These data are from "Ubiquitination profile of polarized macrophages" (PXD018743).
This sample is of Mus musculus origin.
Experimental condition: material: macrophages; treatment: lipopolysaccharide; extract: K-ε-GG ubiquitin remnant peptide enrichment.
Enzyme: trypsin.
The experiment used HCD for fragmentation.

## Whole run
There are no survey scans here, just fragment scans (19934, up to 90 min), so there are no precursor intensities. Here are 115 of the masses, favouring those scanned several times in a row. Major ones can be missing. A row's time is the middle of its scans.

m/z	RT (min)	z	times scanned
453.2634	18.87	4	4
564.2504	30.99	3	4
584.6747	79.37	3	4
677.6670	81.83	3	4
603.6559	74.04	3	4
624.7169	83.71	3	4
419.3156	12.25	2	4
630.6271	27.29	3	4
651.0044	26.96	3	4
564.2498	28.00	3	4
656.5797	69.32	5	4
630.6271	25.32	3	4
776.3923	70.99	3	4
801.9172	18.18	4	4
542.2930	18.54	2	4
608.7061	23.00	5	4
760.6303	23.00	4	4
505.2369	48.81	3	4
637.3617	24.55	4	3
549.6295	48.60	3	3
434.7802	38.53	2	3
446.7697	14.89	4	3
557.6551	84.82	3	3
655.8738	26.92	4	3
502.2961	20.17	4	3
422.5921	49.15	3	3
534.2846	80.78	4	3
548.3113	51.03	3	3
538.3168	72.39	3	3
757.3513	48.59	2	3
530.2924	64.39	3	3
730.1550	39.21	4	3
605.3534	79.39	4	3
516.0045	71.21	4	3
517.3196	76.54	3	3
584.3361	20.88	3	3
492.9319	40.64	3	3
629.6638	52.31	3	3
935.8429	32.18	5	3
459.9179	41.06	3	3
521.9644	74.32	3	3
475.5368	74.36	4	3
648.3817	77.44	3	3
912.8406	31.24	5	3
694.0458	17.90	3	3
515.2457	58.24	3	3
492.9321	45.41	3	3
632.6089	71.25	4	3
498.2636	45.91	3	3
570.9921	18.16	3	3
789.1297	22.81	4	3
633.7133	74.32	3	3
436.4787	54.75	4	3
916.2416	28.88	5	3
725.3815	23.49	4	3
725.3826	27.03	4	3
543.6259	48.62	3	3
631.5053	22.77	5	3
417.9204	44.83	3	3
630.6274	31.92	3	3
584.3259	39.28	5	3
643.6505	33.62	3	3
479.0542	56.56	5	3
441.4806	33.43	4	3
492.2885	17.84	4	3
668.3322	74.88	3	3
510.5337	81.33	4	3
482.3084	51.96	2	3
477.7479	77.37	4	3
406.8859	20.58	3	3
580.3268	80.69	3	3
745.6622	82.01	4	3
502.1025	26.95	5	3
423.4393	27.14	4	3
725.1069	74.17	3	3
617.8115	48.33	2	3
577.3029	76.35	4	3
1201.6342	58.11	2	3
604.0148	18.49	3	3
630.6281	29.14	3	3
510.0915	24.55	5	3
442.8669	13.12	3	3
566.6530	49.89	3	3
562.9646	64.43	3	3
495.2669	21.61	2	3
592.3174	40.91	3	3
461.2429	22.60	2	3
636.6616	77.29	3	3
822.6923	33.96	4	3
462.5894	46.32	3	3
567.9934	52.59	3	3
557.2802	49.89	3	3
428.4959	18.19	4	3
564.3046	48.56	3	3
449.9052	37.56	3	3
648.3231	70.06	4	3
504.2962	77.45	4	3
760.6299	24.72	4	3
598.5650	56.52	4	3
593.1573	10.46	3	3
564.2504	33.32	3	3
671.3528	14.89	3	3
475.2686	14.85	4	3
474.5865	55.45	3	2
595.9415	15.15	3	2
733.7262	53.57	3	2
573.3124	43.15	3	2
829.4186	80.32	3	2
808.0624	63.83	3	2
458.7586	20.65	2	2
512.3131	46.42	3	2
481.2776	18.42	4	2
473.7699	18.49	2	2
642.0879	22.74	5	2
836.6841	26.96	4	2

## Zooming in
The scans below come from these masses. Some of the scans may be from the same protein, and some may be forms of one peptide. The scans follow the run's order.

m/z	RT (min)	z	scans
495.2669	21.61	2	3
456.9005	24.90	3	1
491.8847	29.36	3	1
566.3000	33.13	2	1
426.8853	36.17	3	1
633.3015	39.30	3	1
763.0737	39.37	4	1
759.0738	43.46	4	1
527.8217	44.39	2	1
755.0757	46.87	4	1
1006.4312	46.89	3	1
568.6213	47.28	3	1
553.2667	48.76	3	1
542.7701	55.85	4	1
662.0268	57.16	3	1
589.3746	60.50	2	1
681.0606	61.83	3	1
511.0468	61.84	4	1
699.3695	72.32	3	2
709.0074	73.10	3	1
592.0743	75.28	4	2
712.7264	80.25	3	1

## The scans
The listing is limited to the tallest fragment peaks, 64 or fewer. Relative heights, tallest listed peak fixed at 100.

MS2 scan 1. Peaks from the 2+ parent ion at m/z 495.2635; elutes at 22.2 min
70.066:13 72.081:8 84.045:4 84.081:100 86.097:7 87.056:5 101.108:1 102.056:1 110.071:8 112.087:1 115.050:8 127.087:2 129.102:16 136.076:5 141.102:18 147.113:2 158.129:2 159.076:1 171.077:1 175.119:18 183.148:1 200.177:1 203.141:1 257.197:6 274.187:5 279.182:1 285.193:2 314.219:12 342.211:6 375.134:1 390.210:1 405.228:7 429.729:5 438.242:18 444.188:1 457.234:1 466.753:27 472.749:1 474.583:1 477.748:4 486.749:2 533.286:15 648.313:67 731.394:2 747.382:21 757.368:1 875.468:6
Explained peaks: immonium V 72.081, immonium Q-NH3 84.045, immonium R-NH3 112.087, y1 175.119, y2 274.187, a2 314.219, b2 342.211, int DQM 375.134, y3 405.228, precursor-NH3^2 486.749, y4 533.286, y5 648.313, y6 747.382
ID: K(gg)VDQMVR (prob. 0.99)
Source protein: Lysosomal alpha-mannosidase (Man2b1, O09159)

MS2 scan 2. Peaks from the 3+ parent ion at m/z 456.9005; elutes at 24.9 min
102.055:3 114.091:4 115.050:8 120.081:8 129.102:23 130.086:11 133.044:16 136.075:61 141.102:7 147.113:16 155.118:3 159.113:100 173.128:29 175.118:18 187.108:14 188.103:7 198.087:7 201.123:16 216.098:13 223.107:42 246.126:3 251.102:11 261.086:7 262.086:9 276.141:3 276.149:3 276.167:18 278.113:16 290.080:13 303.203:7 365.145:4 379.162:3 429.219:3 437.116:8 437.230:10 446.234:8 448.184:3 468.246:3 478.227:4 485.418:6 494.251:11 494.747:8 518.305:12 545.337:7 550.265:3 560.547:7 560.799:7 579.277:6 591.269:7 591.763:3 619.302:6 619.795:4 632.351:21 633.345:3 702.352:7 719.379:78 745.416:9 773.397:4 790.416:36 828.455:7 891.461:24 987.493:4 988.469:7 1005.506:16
Explained peaks: immonium Y 136.075, a2 173.128, y1 175.118, int NT-CO 188.103, int NT-H2O 198.087, b2 201.123, int NT 216.098, int SY-CO 223.107, int SY 251.102, y2 276.167, int YN 278.113, int SYN 365.145, int YNT 379.162, y7-H2O^2 437.230, y7^2 446.234, b4 478.227, y8-H2O^2 494.251, y8-NH3^2 494.747, y3 518.305, b5 579.277, y10-H2O^2 619.302, y10-NH3^2 619.795, y4 632.351, y5-NH3 702.352, y5 719.379, y6-NH3 773.397, y6 790.416, y7 891.461, y8-H2O 987.493, y8-NH3 988.469, y8 1005.506
ID: LSYNTASNK(gg)TR (prob. 0.99)
Source protein: Large ribosomal subunit protein eL34 (Rpl34, Q9D1R9)

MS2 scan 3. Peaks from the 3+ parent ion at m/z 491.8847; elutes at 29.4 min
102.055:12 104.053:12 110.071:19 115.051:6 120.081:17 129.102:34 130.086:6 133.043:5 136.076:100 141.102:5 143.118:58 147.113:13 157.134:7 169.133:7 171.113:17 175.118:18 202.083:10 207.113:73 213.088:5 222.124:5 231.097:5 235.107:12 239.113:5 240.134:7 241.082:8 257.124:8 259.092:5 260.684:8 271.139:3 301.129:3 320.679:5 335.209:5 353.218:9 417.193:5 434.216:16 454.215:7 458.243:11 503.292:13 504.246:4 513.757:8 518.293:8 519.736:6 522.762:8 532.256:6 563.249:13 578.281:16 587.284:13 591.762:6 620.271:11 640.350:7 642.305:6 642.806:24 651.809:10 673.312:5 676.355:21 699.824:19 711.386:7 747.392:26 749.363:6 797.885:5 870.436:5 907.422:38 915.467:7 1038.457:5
Explained peaks: immonium M 104.053, int GG 115.051, immonium C(cam) 133.043, immonium Y 136.076, y1 175.118, int GGS 202.083, a2 207.113, b2 235.107, y3-NH3 417.193, y3 434.216, y6^2 454.215, y7^2 519.736, y8^2 563.249, y9^2 591.762, y10^2 620.271, y4 676.355, y5 747.392, y6 907.422, y7 1038.457
ID: AYGGSMC(cam)AK(gg)C(cam)VR (prob. 0.99)
Source protein: Large ribosomal subunit protein eL34 (Rpl34, Q9D1R9)

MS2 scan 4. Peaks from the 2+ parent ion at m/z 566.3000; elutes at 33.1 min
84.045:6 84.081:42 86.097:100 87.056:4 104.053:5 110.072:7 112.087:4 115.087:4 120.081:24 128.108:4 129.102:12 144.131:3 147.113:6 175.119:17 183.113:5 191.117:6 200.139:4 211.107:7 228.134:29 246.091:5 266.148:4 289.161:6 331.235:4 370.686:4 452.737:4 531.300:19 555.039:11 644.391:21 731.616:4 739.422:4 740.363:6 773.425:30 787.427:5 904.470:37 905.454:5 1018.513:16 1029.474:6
Explained peaks: immonium E-H2O 84.045, immonium L/I 86.097, immonium N 87.056, immonium M 104.053, immonium R-NH3 112.087, y1 175.119, a2 200.139, b2-NH3 211.107, b2 228.134, int NM 246.091, y2 289.161, y6^2 452.737, y3 531.300, y4 644.391, y5 773.425, y6 904.470, y7 1018.513
ID: INMELK(gg)NR (prob. 0.99)
Source protein: Acidic leucine-rich nuclear phosphoprotein 32 family member E (Anp32e, P97822)

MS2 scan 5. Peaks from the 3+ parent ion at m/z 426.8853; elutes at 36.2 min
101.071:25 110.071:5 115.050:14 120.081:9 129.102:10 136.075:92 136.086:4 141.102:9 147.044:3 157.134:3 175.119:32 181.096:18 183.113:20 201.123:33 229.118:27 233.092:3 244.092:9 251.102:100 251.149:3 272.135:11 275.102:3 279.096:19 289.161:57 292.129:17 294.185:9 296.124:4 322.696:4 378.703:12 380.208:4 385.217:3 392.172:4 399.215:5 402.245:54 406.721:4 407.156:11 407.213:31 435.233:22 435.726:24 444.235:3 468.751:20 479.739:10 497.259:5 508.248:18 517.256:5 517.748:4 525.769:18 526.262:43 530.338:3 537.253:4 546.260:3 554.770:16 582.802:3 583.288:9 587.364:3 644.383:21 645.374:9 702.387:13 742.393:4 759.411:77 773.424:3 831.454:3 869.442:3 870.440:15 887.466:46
Explained peaks: immonium Q 101.071, immonium Y 136.075, y1 175.119, a2 201.123, b2 229.118, int QD 244.092, int DY-CO 251.102, y2-NH3 272.135, int DY 279.096, y2 289.161, int YQ 292.129, y4^2 322.696, y5^2 380.208, y3-NH3 385.217, y3 402.245, int DYQ 407.156, y6-H2O^2 435.233, y6-NH3^2 435.726, y6^2 444.235, y7-NH3^2 517.256, y7^2 525.769, y8^2 583.288, y4 644.383, y5 759.411, y6-NH3 870.440, y6 887.466
ID: IDYQDK(gg)LNR (prob. 0.99)
Source protein: Lysosomal alpha-mannosidase (Man2b1, O09159)

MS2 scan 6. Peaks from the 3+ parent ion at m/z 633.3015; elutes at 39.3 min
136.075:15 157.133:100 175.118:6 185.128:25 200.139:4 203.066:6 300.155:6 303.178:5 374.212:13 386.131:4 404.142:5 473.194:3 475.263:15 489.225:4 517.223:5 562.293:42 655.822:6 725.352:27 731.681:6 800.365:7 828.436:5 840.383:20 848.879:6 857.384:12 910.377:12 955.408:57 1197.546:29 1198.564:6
Explained peaks: immonium Y 136.075, a2 157.133, y1 175.118, b2 185.128, int DS 203.066, b3 300.155, y2 303.178, y3 374.212, int DSSN 404.142, int K(gg)DD 473.194, y4 475.263, y5 562.293, y10^2 655.822, y6 725.352, y7 840.383, y14-NH3^2 848.879, y14^2 857.384, y8 955.408, y9 1197.546
ID: AIDSSNLK(gg)DDYSTAQR (prob. 0.99)
Source protein: PCI domain-containing protein 2 (Pcid2, Q8BFV2)

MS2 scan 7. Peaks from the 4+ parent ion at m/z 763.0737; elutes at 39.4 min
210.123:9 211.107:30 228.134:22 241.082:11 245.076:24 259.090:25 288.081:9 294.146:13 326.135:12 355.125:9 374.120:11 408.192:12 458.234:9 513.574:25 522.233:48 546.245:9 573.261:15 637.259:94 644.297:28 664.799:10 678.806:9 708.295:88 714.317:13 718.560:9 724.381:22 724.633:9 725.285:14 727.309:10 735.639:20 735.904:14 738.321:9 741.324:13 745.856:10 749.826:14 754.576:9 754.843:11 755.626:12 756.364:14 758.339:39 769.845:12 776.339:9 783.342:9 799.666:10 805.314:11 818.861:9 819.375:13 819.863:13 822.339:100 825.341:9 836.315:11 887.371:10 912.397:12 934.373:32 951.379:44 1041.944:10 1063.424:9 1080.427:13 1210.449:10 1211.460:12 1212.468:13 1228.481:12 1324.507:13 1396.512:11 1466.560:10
Explained peaks: b2-H2O 210.123, b2-NH3 211.107, b2 228.134, int EE-H2O 241.082, int DE 245.076, int EE 259.090, int DGD 288.081, y2 294.146, b3-NH3 326.135, int DEE 374.120, y3 408.192, y4-CH4SO 458.234, y4 522.233, y5-CH4SO 573.261, y5 637.259, y6-CH4SO 644.297, y6 708.295, y13-NH3^2 725.285, b12-NH3^2 727.309, y7-CH4SO 758.339, b13-H2O^2 783.342, y7-NH3 805.314, b14-H2O^2 818.861, b14-NH3^2 819.375, y7 822.339, b8-NH3 836.315, b16-NH3^2 912.397, y8 951.379, b10-H2O 1063.424, y9 1080.427, b11-NH3 1211.460, b11-NH3 isotope 1212.468, b11 1228.481, y11 1324.507, y13 1466.560
ID: QVDGDNSHVEM(ox)K(gg)LAADEEENADNNM(ox)K (prob. 0.90)
Source protein: Transferrin receptor protein 1 (Tfrc, Q62351)

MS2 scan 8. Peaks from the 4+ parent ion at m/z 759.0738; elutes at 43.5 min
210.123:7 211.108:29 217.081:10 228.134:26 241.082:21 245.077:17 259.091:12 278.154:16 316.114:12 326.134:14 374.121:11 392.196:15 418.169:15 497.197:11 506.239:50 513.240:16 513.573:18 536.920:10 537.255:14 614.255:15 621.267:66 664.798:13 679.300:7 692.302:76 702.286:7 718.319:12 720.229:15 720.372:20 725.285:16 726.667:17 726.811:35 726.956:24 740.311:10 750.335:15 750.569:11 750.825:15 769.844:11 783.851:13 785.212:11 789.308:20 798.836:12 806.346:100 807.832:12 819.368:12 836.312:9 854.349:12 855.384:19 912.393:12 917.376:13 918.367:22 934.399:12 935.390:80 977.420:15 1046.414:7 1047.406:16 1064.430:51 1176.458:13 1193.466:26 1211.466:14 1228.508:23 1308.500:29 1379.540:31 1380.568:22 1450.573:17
Relative to scan 7, the neutral mass is about 16.00 Da lighter. Recurring here: scan 7's b2. Shifted by that mass: scan 7's y2 to 278.154, y3 to 392.196, y4 to 506.239, y5 to 621.267, y6 to 692.302.
Explained peaks: b2-H2O 210.123, b2-NH3 211.108, int DE-CO 217.081, b2 228.134, int EE-H2O 241.082, int DE 245.077, int EE 259.091, y2 278.154, int ADE 316.114, b3-NH3 326.134, int DEE 374.121, y3 392.196, b8-H2O^2 418.169, b5-H2O 497.197, y4 506.239, y5 621.267, y6 692.302, b12-H2O^2 726.811, b13-NH3^2 783.851, y7 806.346, b14-NH3^2 819.368, b8-NH3 836.312, b16-NH3^2 912.393, y8-H2O 917.376, y8-NH3 918.367, b9-H2O 934.399, y8 935.390, y9-H2O 1046.414, y9-NH3 1047.406, y9 1064.430, y10 1193.466, b11-NH3 1211.466, y11 1308.500, y12 1379.540, y13 1450.573
ID: QVDGDNSHVEM(ox)K(gg)LAADEEENADNNMK (prob. 0.99)
Source protein: Transferrin receptor protein 1 (Tfrc, Q62351)

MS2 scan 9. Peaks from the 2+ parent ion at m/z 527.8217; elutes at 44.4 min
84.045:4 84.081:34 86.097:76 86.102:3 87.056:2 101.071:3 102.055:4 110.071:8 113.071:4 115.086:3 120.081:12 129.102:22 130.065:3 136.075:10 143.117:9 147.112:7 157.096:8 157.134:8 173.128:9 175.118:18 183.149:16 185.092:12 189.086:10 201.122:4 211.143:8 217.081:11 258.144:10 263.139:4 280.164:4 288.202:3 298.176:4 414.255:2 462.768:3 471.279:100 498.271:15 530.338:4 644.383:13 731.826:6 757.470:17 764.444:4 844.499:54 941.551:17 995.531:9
Explained peaks: immonium L/I 86.097, immonium N 87.056, int PS-CO 157.096, int SL-CO 173.128, y1 175.118, a2 183.149, int PS 185.092, int SL 201.122, b2 211.143, b3-H2O 280.164, y2 288.202, b3 298.176, y7-NH3^2 462.768, y7^2 471.279, y3 530.338, y4 644.383, y5 757.470, y6 844.499, y7 941.551
ID: LPSLNK(gg)LR (prob. 0.99)
Source protein: Acidic leucine-rich nuclear phosphoprotein 32 family member E (Anp32e, P97822)

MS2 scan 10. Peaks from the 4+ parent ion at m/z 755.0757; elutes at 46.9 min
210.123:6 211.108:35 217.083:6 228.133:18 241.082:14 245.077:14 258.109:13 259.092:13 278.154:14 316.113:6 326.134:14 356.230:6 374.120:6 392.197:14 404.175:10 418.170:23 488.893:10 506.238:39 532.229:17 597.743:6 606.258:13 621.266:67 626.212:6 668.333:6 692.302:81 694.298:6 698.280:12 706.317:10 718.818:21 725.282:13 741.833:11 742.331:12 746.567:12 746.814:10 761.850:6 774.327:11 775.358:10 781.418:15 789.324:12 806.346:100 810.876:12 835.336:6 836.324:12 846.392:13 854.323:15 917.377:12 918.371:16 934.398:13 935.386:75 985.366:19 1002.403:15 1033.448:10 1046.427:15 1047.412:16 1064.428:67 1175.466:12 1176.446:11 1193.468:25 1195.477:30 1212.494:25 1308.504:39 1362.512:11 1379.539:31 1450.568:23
Relative to scan 8, the neutral mass is about 15.99 Da lighter. Recurring here: scan 8's y6, y7, y8, y9, y10, y11, y12 and y13.
Explained peaks: b2-H2O 210.123, b2-NH3 211.108, int DE-CO 217.083, b2 228.133, int EE-H2O 241.082, int DE 245.077, int AAD 258.109, int EE 259.092, y2 278.154, int ADE 316.113, b3-NH3 326.134, int K(gg)L 356.230, int DEE 374.120, y3 392.197, b8-H2O^2 418.170, y4 506.238, b10-H2O^2 532.229, b11-H2O^2 597.743, y5 621.266, y6 692.302, b7-H2O 698.280, b12-H2O^2 718.818, b13-H2O^2 775.358, y7-NH3 789.324, y7 806.346, b14-H2O^2 810.876, b8-H2O 835.336, b8-NH3 836.324, b15-H2O^2 846.392, y8-H2O 917.377, y8-NH3 918.371, b9-H2O 934.398, y8 935.386, y17^2 1033.448, y9-H2O 1046.427, y9-NH3 1047.412, y9 1064.428, y10-H2O 1175.466, y10-NH3 1176.446, y10 1193.468, b11-NH3 1195.477, b11 1212.494, y11 1308.504, y12-NH3 1362.512, y12 1379.539, y13 1450.568
ID: QVDGDNSHVEMK(gg)LAADEEENADNNMK (prob. 0.99)
Source protein: Transferrin receptor protein 1 (Tfrc, Q62351)

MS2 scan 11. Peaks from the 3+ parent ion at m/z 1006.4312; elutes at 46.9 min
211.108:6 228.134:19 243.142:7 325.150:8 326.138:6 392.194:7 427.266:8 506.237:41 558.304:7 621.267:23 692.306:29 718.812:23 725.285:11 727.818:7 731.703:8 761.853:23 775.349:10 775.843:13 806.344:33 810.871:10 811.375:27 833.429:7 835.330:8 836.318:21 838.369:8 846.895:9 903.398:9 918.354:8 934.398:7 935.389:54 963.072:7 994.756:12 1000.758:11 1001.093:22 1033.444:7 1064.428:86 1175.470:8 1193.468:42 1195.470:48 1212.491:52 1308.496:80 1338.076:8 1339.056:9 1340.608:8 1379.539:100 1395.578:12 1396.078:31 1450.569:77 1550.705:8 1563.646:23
Same neutral mass as scan 10, at another charge and at about the same time. Shared peaks include that scan's y7, y8, y9, y10, y11, y12, y13 and y17^2.
Explained peaks: b2-NH3 211.108, b2 228.134, b3-H2O 325.150, b3-NH3 326.138, y3 392.194, int K(gg)LA 427.266, y4 506.237, int MK(gg)LA 558.304, y5 621.267, y6 692.306, b12-H2O^2 718.812, b12^2 727.818, b13-H2O^2 775.349, b13-NH3^2 775.843, y7 806.344, b14-H2O^2 810.871, b8-H2O 835.330, b8-NH3 836.318, y15^2 903.398, y8-NH3 918.354, b9-H2O 934.398, y8 935.389, precursor-NH3^3 1000.758, precursor-NH3^3 isotope 1001.093, y17^2 1033.444, y9 1064.428, y10-H2O 1175.470, y10 1193.468, b11-NH3 1195.470, b11 1212.491, y11 1308.496, y23^2 1338.076, y12 1379.539, y24^2 1395.578, y24^2 isotope 1396.078, y13 1450.569, y14 1563.646
ID: QVDGDNSHVEMK(gg)LAADEEENADNNMK (prob. 0.99)
Source protein: Transferrin receptor protein 1 (Tfrc, Q62351)

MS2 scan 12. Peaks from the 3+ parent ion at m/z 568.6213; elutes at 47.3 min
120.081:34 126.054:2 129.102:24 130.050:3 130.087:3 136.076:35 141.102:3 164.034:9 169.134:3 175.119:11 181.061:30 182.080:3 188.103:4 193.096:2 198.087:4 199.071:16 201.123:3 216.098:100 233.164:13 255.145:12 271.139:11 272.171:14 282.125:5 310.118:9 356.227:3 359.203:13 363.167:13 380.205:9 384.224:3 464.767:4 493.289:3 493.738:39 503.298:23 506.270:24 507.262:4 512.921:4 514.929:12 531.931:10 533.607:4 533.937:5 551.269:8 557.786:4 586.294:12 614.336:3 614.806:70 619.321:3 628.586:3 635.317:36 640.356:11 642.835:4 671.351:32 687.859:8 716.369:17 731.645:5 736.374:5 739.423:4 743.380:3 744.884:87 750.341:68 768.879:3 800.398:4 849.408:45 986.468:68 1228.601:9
Explained peaks: immonium F 120.081, y1 175.119, a2 188.103, b2-H2O 198.087, b2-NH3 199.071, b2 216.098, y2-NH3 255.145, y2 272.171, int LK(gg) 356.227, y3 359.203, b3 363.167, int K(gg)H 380.205, int LK(gg)H 493.289, y8^2 493.738, int FLK(gg) 503.298, y4 506.270, y9^2 614.806, y5 635.317, int FLK(gg)H 640.356, y10^2 671.351, y11-NH3^2 736.374, y11^2 744.884, y6 750.341, y12-NH3^2 800.398, y7 849.408, y8 986.468, y9 1228.601
ID: SQFLK(gg)HVDEFSPR (prob. 0.99)
Source protein: DNA replication licensing factor MCM6 (Mcm6, P97311)

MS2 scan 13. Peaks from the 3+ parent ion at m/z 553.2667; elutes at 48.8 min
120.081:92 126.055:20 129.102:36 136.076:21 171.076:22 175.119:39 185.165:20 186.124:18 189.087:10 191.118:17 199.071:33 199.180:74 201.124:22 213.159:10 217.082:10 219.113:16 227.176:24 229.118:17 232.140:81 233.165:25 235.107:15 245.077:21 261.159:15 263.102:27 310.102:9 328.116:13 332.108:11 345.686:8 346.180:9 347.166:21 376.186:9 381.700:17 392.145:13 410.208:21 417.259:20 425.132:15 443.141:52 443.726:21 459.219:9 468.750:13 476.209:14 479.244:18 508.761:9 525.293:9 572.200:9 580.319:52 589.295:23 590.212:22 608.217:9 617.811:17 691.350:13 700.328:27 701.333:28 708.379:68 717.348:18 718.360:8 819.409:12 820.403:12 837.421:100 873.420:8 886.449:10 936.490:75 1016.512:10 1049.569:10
Explained peaks: immonium F 120.081, immonium Y 136.076, y1 175.119, int IV-CO 185.165, a2 189.087, b2-H2O 199.071, int VE-CO 201.124, int IV 213.159, b2 217.082, int VE 229.118, int FI-CO 233.165, int DF-CO 235.107, int ED 245.077, int FI 261.159, int DF 263.102, b3-H2O 328.116, int SED 332.108, y4-NH3^2 346.180, int DFI 376.186, int EDF 392.145, y5-H2O^2 410.208, y2 417.259, b4-H2O 443.141, y6^2 468.750, y7^2 525.293, y3 580.319, b5-H2O 590.212, b5 608.217, y4-NH3 691.350, y4 708.379, y5-H2O 819.409, y5-NH3 820.403, y5 837.421, y6 936.490, y7 1049.569
ID: ESEDFIVEQYK(gg)R at M+1 (prob. 0.99)
Source protein: DNA replication licensing factor MCM6 (Mcm6, P97311)

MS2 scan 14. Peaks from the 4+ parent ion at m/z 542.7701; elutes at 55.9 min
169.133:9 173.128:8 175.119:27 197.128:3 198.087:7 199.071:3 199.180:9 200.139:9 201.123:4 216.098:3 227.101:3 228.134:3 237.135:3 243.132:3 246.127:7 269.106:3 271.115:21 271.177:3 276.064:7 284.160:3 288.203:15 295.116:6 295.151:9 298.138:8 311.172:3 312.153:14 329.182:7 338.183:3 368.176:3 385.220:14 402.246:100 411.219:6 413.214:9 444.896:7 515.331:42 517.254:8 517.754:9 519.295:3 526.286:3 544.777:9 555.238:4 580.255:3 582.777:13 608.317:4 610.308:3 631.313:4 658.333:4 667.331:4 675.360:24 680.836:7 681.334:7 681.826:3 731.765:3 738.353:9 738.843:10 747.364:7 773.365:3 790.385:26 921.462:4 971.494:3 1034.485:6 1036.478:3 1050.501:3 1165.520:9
Explained peaks: int PV-CO 169.133, int SI-CO 173.128, y1 175.119, int PV 197.128, b2-H2O 198.087, b2-NH3 199.071, int IN-CO 200.139, int SI 201.123, b2 216.098, int IN 228.134, int VH 237.135, int IE 243.132, int HM 269.106, y2-NH3 271.177, int DC(cam) 276.064, y2 288.203, b3-H2O 311.172, b3-NH3 312.153, b3 329.182, y5^2 338.183, int VHM 368.176, y3-NH3 385.220, y3 402.246, y4 515.331, b8-H2O^2 517.254, b8-H2O^2 isotope 517.754, b5-H2O 555.238, b9-H2O^2 582.777, int K(gg)VHM 610.308, y5-NH3 658.333, y5 675.360, b11-H2O^2 680.836, b11-NH3^2 681.334, b12-H2O^2 738.353, b12-NH3^2 738.843, y6-NH3 773.365, y6 790.385, b8-NH3 1034.485, b9-NH3 1165.520
ID: QSIEDK(gg)VHMPVDC(cam)INIR (prob. 0.99)
Source protein: Pleckstrin homology domain-containing family B member 2 (Plekhb2, Q9QZC7)

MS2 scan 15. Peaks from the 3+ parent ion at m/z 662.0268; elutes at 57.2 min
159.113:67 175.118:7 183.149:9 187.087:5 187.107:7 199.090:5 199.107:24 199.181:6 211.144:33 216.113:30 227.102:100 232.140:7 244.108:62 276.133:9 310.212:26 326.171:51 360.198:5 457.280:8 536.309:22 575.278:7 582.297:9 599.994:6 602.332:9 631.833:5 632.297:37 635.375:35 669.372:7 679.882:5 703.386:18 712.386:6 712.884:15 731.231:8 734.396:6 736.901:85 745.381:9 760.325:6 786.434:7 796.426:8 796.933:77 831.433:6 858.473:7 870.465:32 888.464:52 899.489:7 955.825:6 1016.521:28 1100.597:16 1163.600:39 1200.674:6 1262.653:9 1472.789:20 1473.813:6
Explained peaks: no assignments
ID: no reliable match

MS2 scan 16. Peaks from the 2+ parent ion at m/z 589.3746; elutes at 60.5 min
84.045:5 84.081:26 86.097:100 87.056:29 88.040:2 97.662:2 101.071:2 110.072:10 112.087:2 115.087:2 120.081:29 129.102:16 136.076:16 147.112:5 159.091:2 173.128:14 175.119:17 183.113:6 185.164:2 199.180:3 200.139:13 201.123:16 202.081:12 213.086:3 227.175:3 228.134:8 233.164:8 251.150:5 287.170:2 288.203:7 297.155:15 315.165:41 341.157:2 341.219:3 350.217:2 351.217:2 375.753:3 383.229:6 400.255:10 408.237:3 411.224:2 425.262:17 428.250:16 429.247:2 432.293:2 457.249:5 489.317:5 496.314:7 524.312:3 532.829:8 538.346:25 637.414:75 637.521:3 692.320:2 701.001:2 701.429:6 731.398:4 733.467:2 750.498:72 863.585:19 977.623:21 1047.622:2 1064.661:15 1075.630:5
Explained peaks: immonium L/I 86.097, immonium N 87.056, immonium H 110.072, immonium R-NH3 112.087, a2 173.128, y1 175.119, b2-H2O 183.113, int LI-CO 199.180, int NL-CO 200.139, b2 201.123, int SN 202.081, int LI 227.175, int NL 228.134, int LH 251.150, a3 287.170, y2 288.203, b3-H2O 297.155, b3 315.165, int NLI 341.219, int VLH 350.217, y6^2 375.753, a4 400.255, y3-NH3 408.237, b4-NH3 411.224, y3 425.262, b4 428.250, y7^2 432.293, y8^2 489.317, b5-NH3 524.312, y9^2 532.829, y4 538.346, y5 637.414, y6-NH3 733.467, y6 750.498, y7 863.585, y8 977.623, y9-NH3 1047.622, y9 1064.661
ID: ISNLIVLHLR (prob. 0.99)
Source protein: DNA replication licensing factor MCM6 (Mcm6, P97311)

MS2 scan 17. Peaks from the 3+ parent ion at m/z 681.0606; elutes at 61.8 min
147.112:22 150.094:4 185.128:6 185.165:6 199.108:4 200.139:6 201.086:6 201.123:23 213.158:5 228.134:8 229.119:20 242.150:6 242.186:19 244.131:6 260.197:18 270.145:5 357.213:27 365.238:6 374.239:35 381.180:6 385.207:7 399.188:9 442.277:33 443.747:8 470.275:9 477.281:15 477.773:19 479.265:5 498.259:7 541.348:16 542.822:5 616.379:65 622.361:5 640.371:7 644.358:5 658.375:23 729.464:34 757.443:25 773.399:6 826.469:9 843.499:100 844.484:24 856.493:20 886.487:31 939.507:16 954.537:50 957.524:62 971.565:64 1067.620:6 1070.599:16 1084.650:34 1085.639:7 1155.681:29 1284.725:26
Explained peaks: y1 147.112, int AL 185.128, int NL-CO 200.139, int EA 201.086, int LS 201.123, int NL 228.134, int DL 229.119, int LQ 242.150, b2 242.186, int KD 244.131, y2 260.197, b3 357.213, y5^2 365.238, y3 374.239, b8^2 443.747, y7-NH3^2 477.773, b9^2 479.265, y8^2 542.822, y4 616.379, b6-H2O 640.371, b6 658.375, y5 729.464, b7 757.443, y6-NH3 826.469, y6 843.499, b8 886.487, b9-H2O 939.507, y7-NH3 954.537, b9 957.524, y7 971.565, y8-NH3 1067.620, b10 1070.599, y8 1084.650, y9 1155.681, y10 1284.725
ID: IKDLSTVEALQNLK(gg)NLK (prob. 0.99)
Source protein: Acidic leucine-rich nuclear phosphoprotein 32 family member E (Anp32e, P97822)

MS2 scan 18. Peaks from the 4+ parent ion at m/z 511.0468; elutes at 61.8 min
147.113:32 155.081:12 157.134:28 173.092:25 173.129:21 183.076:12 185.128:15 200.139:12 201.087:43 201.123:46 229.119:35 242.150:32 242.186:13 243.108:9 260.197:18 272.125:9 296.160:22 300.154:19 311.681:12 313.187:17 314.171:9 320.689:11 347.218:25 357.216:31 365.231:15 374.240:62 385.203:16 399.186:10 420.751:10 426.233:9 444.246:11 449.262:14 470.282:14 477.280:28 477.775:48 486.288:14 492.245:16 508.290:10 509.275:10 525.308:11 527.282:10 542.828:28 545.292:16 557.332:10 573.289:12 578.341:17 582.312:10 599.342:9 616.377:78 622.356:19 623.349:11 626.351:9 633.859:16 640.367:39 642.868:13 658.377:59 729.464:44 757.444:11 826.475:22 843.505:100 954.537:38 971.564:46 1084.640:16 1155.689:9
Same neutral mass as scan 17, in a different charge state and at about the same time. Shared peaks include that scan's y4, y5, y5^2, y6, y7, y8, y8^2 and y9.
Explained peaks: y1 147.113, int AL-CO 157.134, int EA-CO 173.092, int LS-CO 173.129, int EA-H2O 183.076, int AL 185.128, int EA 201.087, int LS 201.123, int DL 229.119, int LQ 242.150, b2 242.186, int QN 243.108, y2 260.197, int EAL-H2O 296.160, int VEA 300.154, int ALQ 313.187, int EAL 314.171, b6-H2O^2 320.689, b3 357.216, y5^2 365.231, y3 374.240, int KDLS 444.246, y7-NH3^2 477.775, y7^2 486.288, y8^2 542.828, b5 557.332, y9^2 578.341, y4-NH3 599.342, y4 616.377, y10-H2O^2 633.859, b6-H2O 640.367, y10^2 642.868, b6 658.377, y5 729.464, b7 757.444, y6-NH3 826.475, y6 843.505, y7-NH3 954.537, y7 971.564, y8 1084.640, y9 1155.689
ID: IKDLSTVEALQNLK(gg)NLK (prob. 0.98)
Source protein: Acidic leucine-rich nuclear phosphoprotein 32 family member E (Anp32e, P97822)

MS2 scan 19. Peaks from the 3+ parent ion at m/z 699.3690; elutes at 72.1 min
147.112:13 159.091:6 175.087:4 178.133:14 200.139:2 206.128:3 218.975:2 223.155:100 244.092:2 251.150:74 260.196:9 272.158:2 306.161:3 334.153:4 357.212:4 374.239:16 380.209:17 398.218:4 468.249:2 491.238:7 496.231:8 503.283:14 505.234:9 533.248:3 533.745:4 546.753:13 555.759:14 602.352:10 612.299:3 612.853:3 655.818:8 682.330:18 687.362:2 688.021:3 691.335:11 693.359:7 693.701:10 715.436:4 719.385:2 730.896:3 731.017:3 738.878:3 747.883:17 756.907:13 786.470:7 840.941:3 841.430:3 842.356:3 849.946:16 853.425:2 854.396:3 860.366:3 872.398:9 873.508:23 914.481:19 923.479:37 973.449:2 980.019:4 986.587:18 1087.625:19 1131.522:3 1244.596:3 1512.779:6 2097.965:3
Explained peaks: y1 147.112, immonium W 159.091, a2 223.155, int EN 244.092, b2 251.150, y2 260.196, int LSA 272.158, int FW-CO 306.161, int FW 334.153, y3-NH3 357.212, y3 374.239, b3-H2O 380.209, b3 398.218, b9-H2O^2 496.231, y4 503.283, b9^2 505.234, b10-H2O^2 546.753, b10^2 555.759, y5 602.352, b11^2 612.299, y11^2 612.853, b12^2 655.818, b13-H2O^2 682.330, b13^2 691.335, precursor-H2O^3 693.359, precursor-NH3^3 693.701, y6 715.436, y14-H2O^2 719.385, b14-H2O^2 738.878, b14^2 747.883, y15^2 756.907, y7 786.470, y16-H2O^2 840.941, y16-NH3^2 841.430, y16^2 849.946, b8-H2O 854.396, b8 872.398, y8 873.508, y17-H2O^2 914.481, y17^2 923.479, y18^2 980.019, y9 986.587, y10 1087.625
ID: HIFWGSGSHTLSALVENLK (prob. 0.99)
Source protein: Transferrin receptor protein 1 (Tfrc, Q62351)

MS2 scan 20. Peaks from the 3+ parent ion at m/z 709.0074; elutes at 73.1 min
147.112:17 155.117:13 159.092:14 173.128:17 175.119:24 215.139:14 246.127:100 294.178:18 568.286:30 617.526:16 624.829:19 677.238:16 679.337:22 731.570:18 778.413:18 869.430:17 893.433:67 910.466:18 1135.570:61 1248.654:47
Explained peaks: y1 147.112, a2 246.127, y2 294.178, y8^2 568.286, y9^2 624.829, b5 677.238, y5 679.337, y6 778.413, y7 893.433, y8 1135.570, y9 1248.654
ID: C(cam)LDC(cam)QTVIK(gg)DVEQQFK (prob. 0.99)
Source protein: DNA replication licensing factor MCM6 (Mcm6, P97311)

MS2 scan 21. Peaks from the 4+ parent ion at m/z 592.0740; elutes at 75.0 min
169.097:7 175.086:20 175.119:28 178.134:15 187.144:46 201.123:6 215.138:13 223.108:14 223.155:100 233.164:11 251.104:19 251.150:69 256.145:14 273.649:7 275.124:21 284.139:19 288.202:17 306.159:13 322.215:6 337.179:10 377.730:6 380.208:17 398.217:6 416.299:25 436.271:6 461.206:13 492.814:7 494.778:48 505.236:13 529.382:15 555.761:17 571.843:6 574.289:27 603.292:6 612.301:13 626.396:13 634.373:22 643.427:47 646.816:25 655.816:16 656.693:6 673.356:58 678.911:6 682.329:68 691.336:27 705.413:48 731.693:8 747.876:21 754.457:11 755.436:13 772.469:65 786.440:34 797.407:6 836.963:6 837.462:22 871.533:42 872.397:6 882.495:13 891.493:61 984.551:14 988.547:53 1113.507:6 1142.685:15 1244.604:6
Against scan 19, the neutral mass is about 269.18 Da heavier. Recurring here: that scan's b3, b8, b9^2, b10^2, b11^2, b12^2, b13^2 and b14^2. Moved by the same mass: that scan's y1 to 416.299 (y3 here), y2 to 529.382 (y4 here), y3 to 643.427 (y5 here), y4 to 772.469 (y6 here), y5 to 871.533 (y7 here).
Explained peaks: y1 175.119, int TL-CO 187.144, int LS 201.123, int TL 215.138, a2 223.155, b2 251.150, y2 288.202, y5^2 322.215, y6-H2O^2 377.730, b3-H2O 380.208, b3 398.217, y3 416.299, y7^2 436.271, y8^2 492.814, b9^2 505.236, y4 529.382, b10^2 555.761, y10^2 571.843, b11-H2O^2 603.292, b11^2 612.301, y5-NH3 626.396, y5 643.427, b12-H2O^2 646.816, b12^2 655.816, y18^3 656.693, y12^2 678.911, b13-H2O^2 682.329, b13^2 691.336, b14^2 747.876, y6-H2O 754.457, y6-NH3 755.436, y6 772.469, b15^2 797.407, y7 871.533, b8 872.397, y17-H2O^2 882.495, y17^2 891.493, y10 1142.685
ID: HIFWGSGSHTLSALVENLKLR (prob. 0.99)
Source protein: Transferrin receptor protein 1 (Tfrc, Q62351)

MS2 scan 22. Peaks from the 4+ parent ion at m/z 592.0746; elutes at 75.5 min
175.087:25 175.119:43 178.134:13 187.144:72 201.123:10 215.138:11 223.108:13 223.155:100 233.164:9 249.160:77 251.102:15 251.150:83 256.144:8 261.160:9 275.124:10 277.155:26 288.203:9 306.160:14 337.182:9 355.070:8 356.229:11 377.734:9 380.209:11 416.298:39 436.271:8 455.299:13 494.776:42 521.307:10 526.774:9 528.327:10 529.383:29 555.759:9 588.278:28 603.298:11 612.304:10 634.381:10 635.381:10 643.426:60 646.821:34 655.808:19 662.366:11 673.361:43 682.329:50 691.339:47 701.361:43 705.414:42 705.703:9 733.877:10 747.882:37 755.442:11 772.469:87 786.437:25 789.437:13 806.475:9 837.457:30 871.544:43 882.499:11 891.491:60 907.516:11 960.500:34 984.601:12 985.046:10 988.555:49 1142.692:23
The same precursor as scan 21 and at about the same time. Shared peaks include scan 21's y3, y4, y5, y6, y7, y7^2, y10 and y17^2.
Explained peaks: y1 175.119, int TL-CO 187.144, int LS 201.123, int TL 215.138, a2 223.155, int IF-CO 233.164, b2 251.150, int IF 261.160, y2 288.203, int NLK 356.229, y6-H2O^2 377.734, b3-H2O 380.209, y3 416.298, y7^2 436.271, y9^2 528.327, y4 529.383, b10^2 555.759, b11-H2O^2 603.298, b11^2 612.304, y5 643.426, b12-H2O^2 646.821, b12^2 655.808, b13-H2O^2 682.329, b13^2 691.339, b14^2 747.882, y6-NH3 755.442, y6 772.469, y7 871.544, y17-H2O^2 882.499, y17^2 891.491, y10 1142.692
ID: HIFWGSGSHTLSALVENLKLR (prob. 0.99)
Source protein: Transferrin receptor protein 1 (Tfrc, Q62351)

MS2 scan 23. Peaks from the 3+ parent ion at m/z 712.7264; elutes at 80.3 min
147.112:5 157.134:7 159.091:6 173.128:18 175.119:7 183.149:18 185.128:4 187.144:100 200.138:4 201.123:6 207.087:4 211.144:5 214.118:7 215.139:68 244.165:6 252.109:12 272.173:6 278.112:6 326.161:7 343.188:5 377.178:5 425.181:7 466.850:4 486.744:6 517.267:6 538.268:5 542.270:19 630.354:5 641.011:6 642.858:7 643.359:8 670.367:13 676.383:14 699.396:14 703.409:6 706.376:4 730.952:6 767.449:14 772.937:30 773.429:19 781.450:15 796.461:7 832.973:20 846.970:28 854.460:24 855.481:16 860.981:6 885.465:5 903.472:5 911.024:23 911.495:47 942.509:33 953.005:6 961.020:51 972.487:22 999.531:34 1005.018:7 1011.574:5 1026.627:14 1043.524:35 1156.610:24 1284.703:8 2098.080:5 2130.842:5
Explained peaks: int LA-CO 157.134, y1 175.119, int LA 185.128, a2 187.144, int VN 214.118, b2 215.139, int NY 278.112, int NYF 425.181, y8^2 486.744, int NYFL 538.268, y4 542.270, y16^3 641.011, y11^2 642.858, y11^2 isotope 643.359, y5 670.367, y12^2 699.396, y13^2 772.937, y14^2 854.460, y7 885.465, y15^2 911.495, y16^2 961.020, y8 972.487, y9 1043.524, y10 1156.610, y11 1284.703
ID: TLVNYFLKLASSQKGFYR at M+1 (prob. 0.99)
Source protein: Lysosomal alpha-mannosidase (Man2b1, O09159)

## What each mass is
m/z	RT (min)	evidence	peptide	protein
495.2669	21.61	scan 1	K(gg)VDQMVR	Man2b1
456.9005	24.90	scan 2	LSYNTASNK(gg)TR	Rpl34
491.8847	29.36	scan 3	AYGGSMC(cam)AK(gg)C(cam)VR	Rpl34
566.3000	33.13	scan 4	INMELK(gg)NR	Anp32e
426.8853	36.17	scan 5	IDYQDK(gg)LNR	Man2b1
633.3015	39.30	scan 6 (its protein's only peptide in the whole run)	AIDSSNLK(gg)DDYSTAQR	Pcid2 (rests on one peptide)
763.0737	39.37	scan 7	QVDGDNSHVEM(ox)K(gg)LAADEEENADNNM(ox)K	Tfrc
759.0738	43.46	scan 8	QVDGDNSHVEM(ox)K(gg)LAADEEENADNNMK	Tfrc
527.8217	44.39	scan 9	LPSLNK(gg)LR	Anp32e
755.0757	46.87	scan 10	QVDGDNSHVEMK(gg)LAADEEENADNNMK	Tfrc
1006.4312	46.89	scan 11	QVDGDNSHVEMK(gg)LAADEEENADNNMK	Tfrc
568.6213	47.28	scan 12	SQFLK(gg)HVDEFSPR	Mcm6
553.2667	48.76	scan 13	ESEDFIVEQYK(gg)R at M+1	Mcm6
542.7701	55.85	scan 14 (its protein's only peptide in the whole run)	QSIEDK(gg)VHMPVDC(cam)INIR	Plekhb2 (rests on one peptide)
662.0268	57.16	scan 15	no label	-
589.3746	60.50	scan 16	ISNLIVLHLR	Mcm6
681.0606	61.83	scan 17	IKDLSTVEALQNLK(gg)NLK	Anp32e
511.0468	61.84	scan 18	IKDLSTVEALQNLK(gg)NLK	Anp32e
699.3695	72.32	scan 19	HIFWGSGSHTLSALVENLK	Tfrc
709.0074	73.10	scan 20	C(cam)LDC(cam)QTVIK(gg)DVEQQFK	Mcm6
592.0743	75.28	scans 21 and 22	HIFWGSGSHTLSALVENLKLR	Tfrc
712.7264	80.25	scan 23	TLVNYFLKLASSQKGFYR at M+1	Man2b1

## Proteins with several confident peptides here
- Scans 1, 5 and 23: 3 peptides of Lysosomal alpha-mannosidase (Man2b1, O09159). These scans cover residues 221-229, 291-308 and 521-527 of its 1013 residues.
- Scans 2 and 3: 2 peptides of Large ribosomal subunit protein eL34 (Rpl34, Q9D1R9). These scans cover residues 11-21 and 77-88 of its 117 residues.
- Scans 4, 9, 17 and 18: 3 peptides of Acidic leucine-rich nuclear phosphoprotein 32 family member E (Anp32e, P97822). These scans cover residues 7-14, 60-67 and 100-116 of its 260 residues.
- Scans 7, 8, 10, 11, 19, 21 and 22: 3 peptides of Transferrin receptor protein 1 (Tfrc, Q62351). These scans cover residues 28-53 and 702-722 of its 763 residues.
- Scans 12, 13, 16 and 20: 4 peptides of DNA replication licensing factor MCM6 (Mcm6, P97311). These scans cover residues 158-173, 403-415, 589-600 and 723-732 of its 821 residues.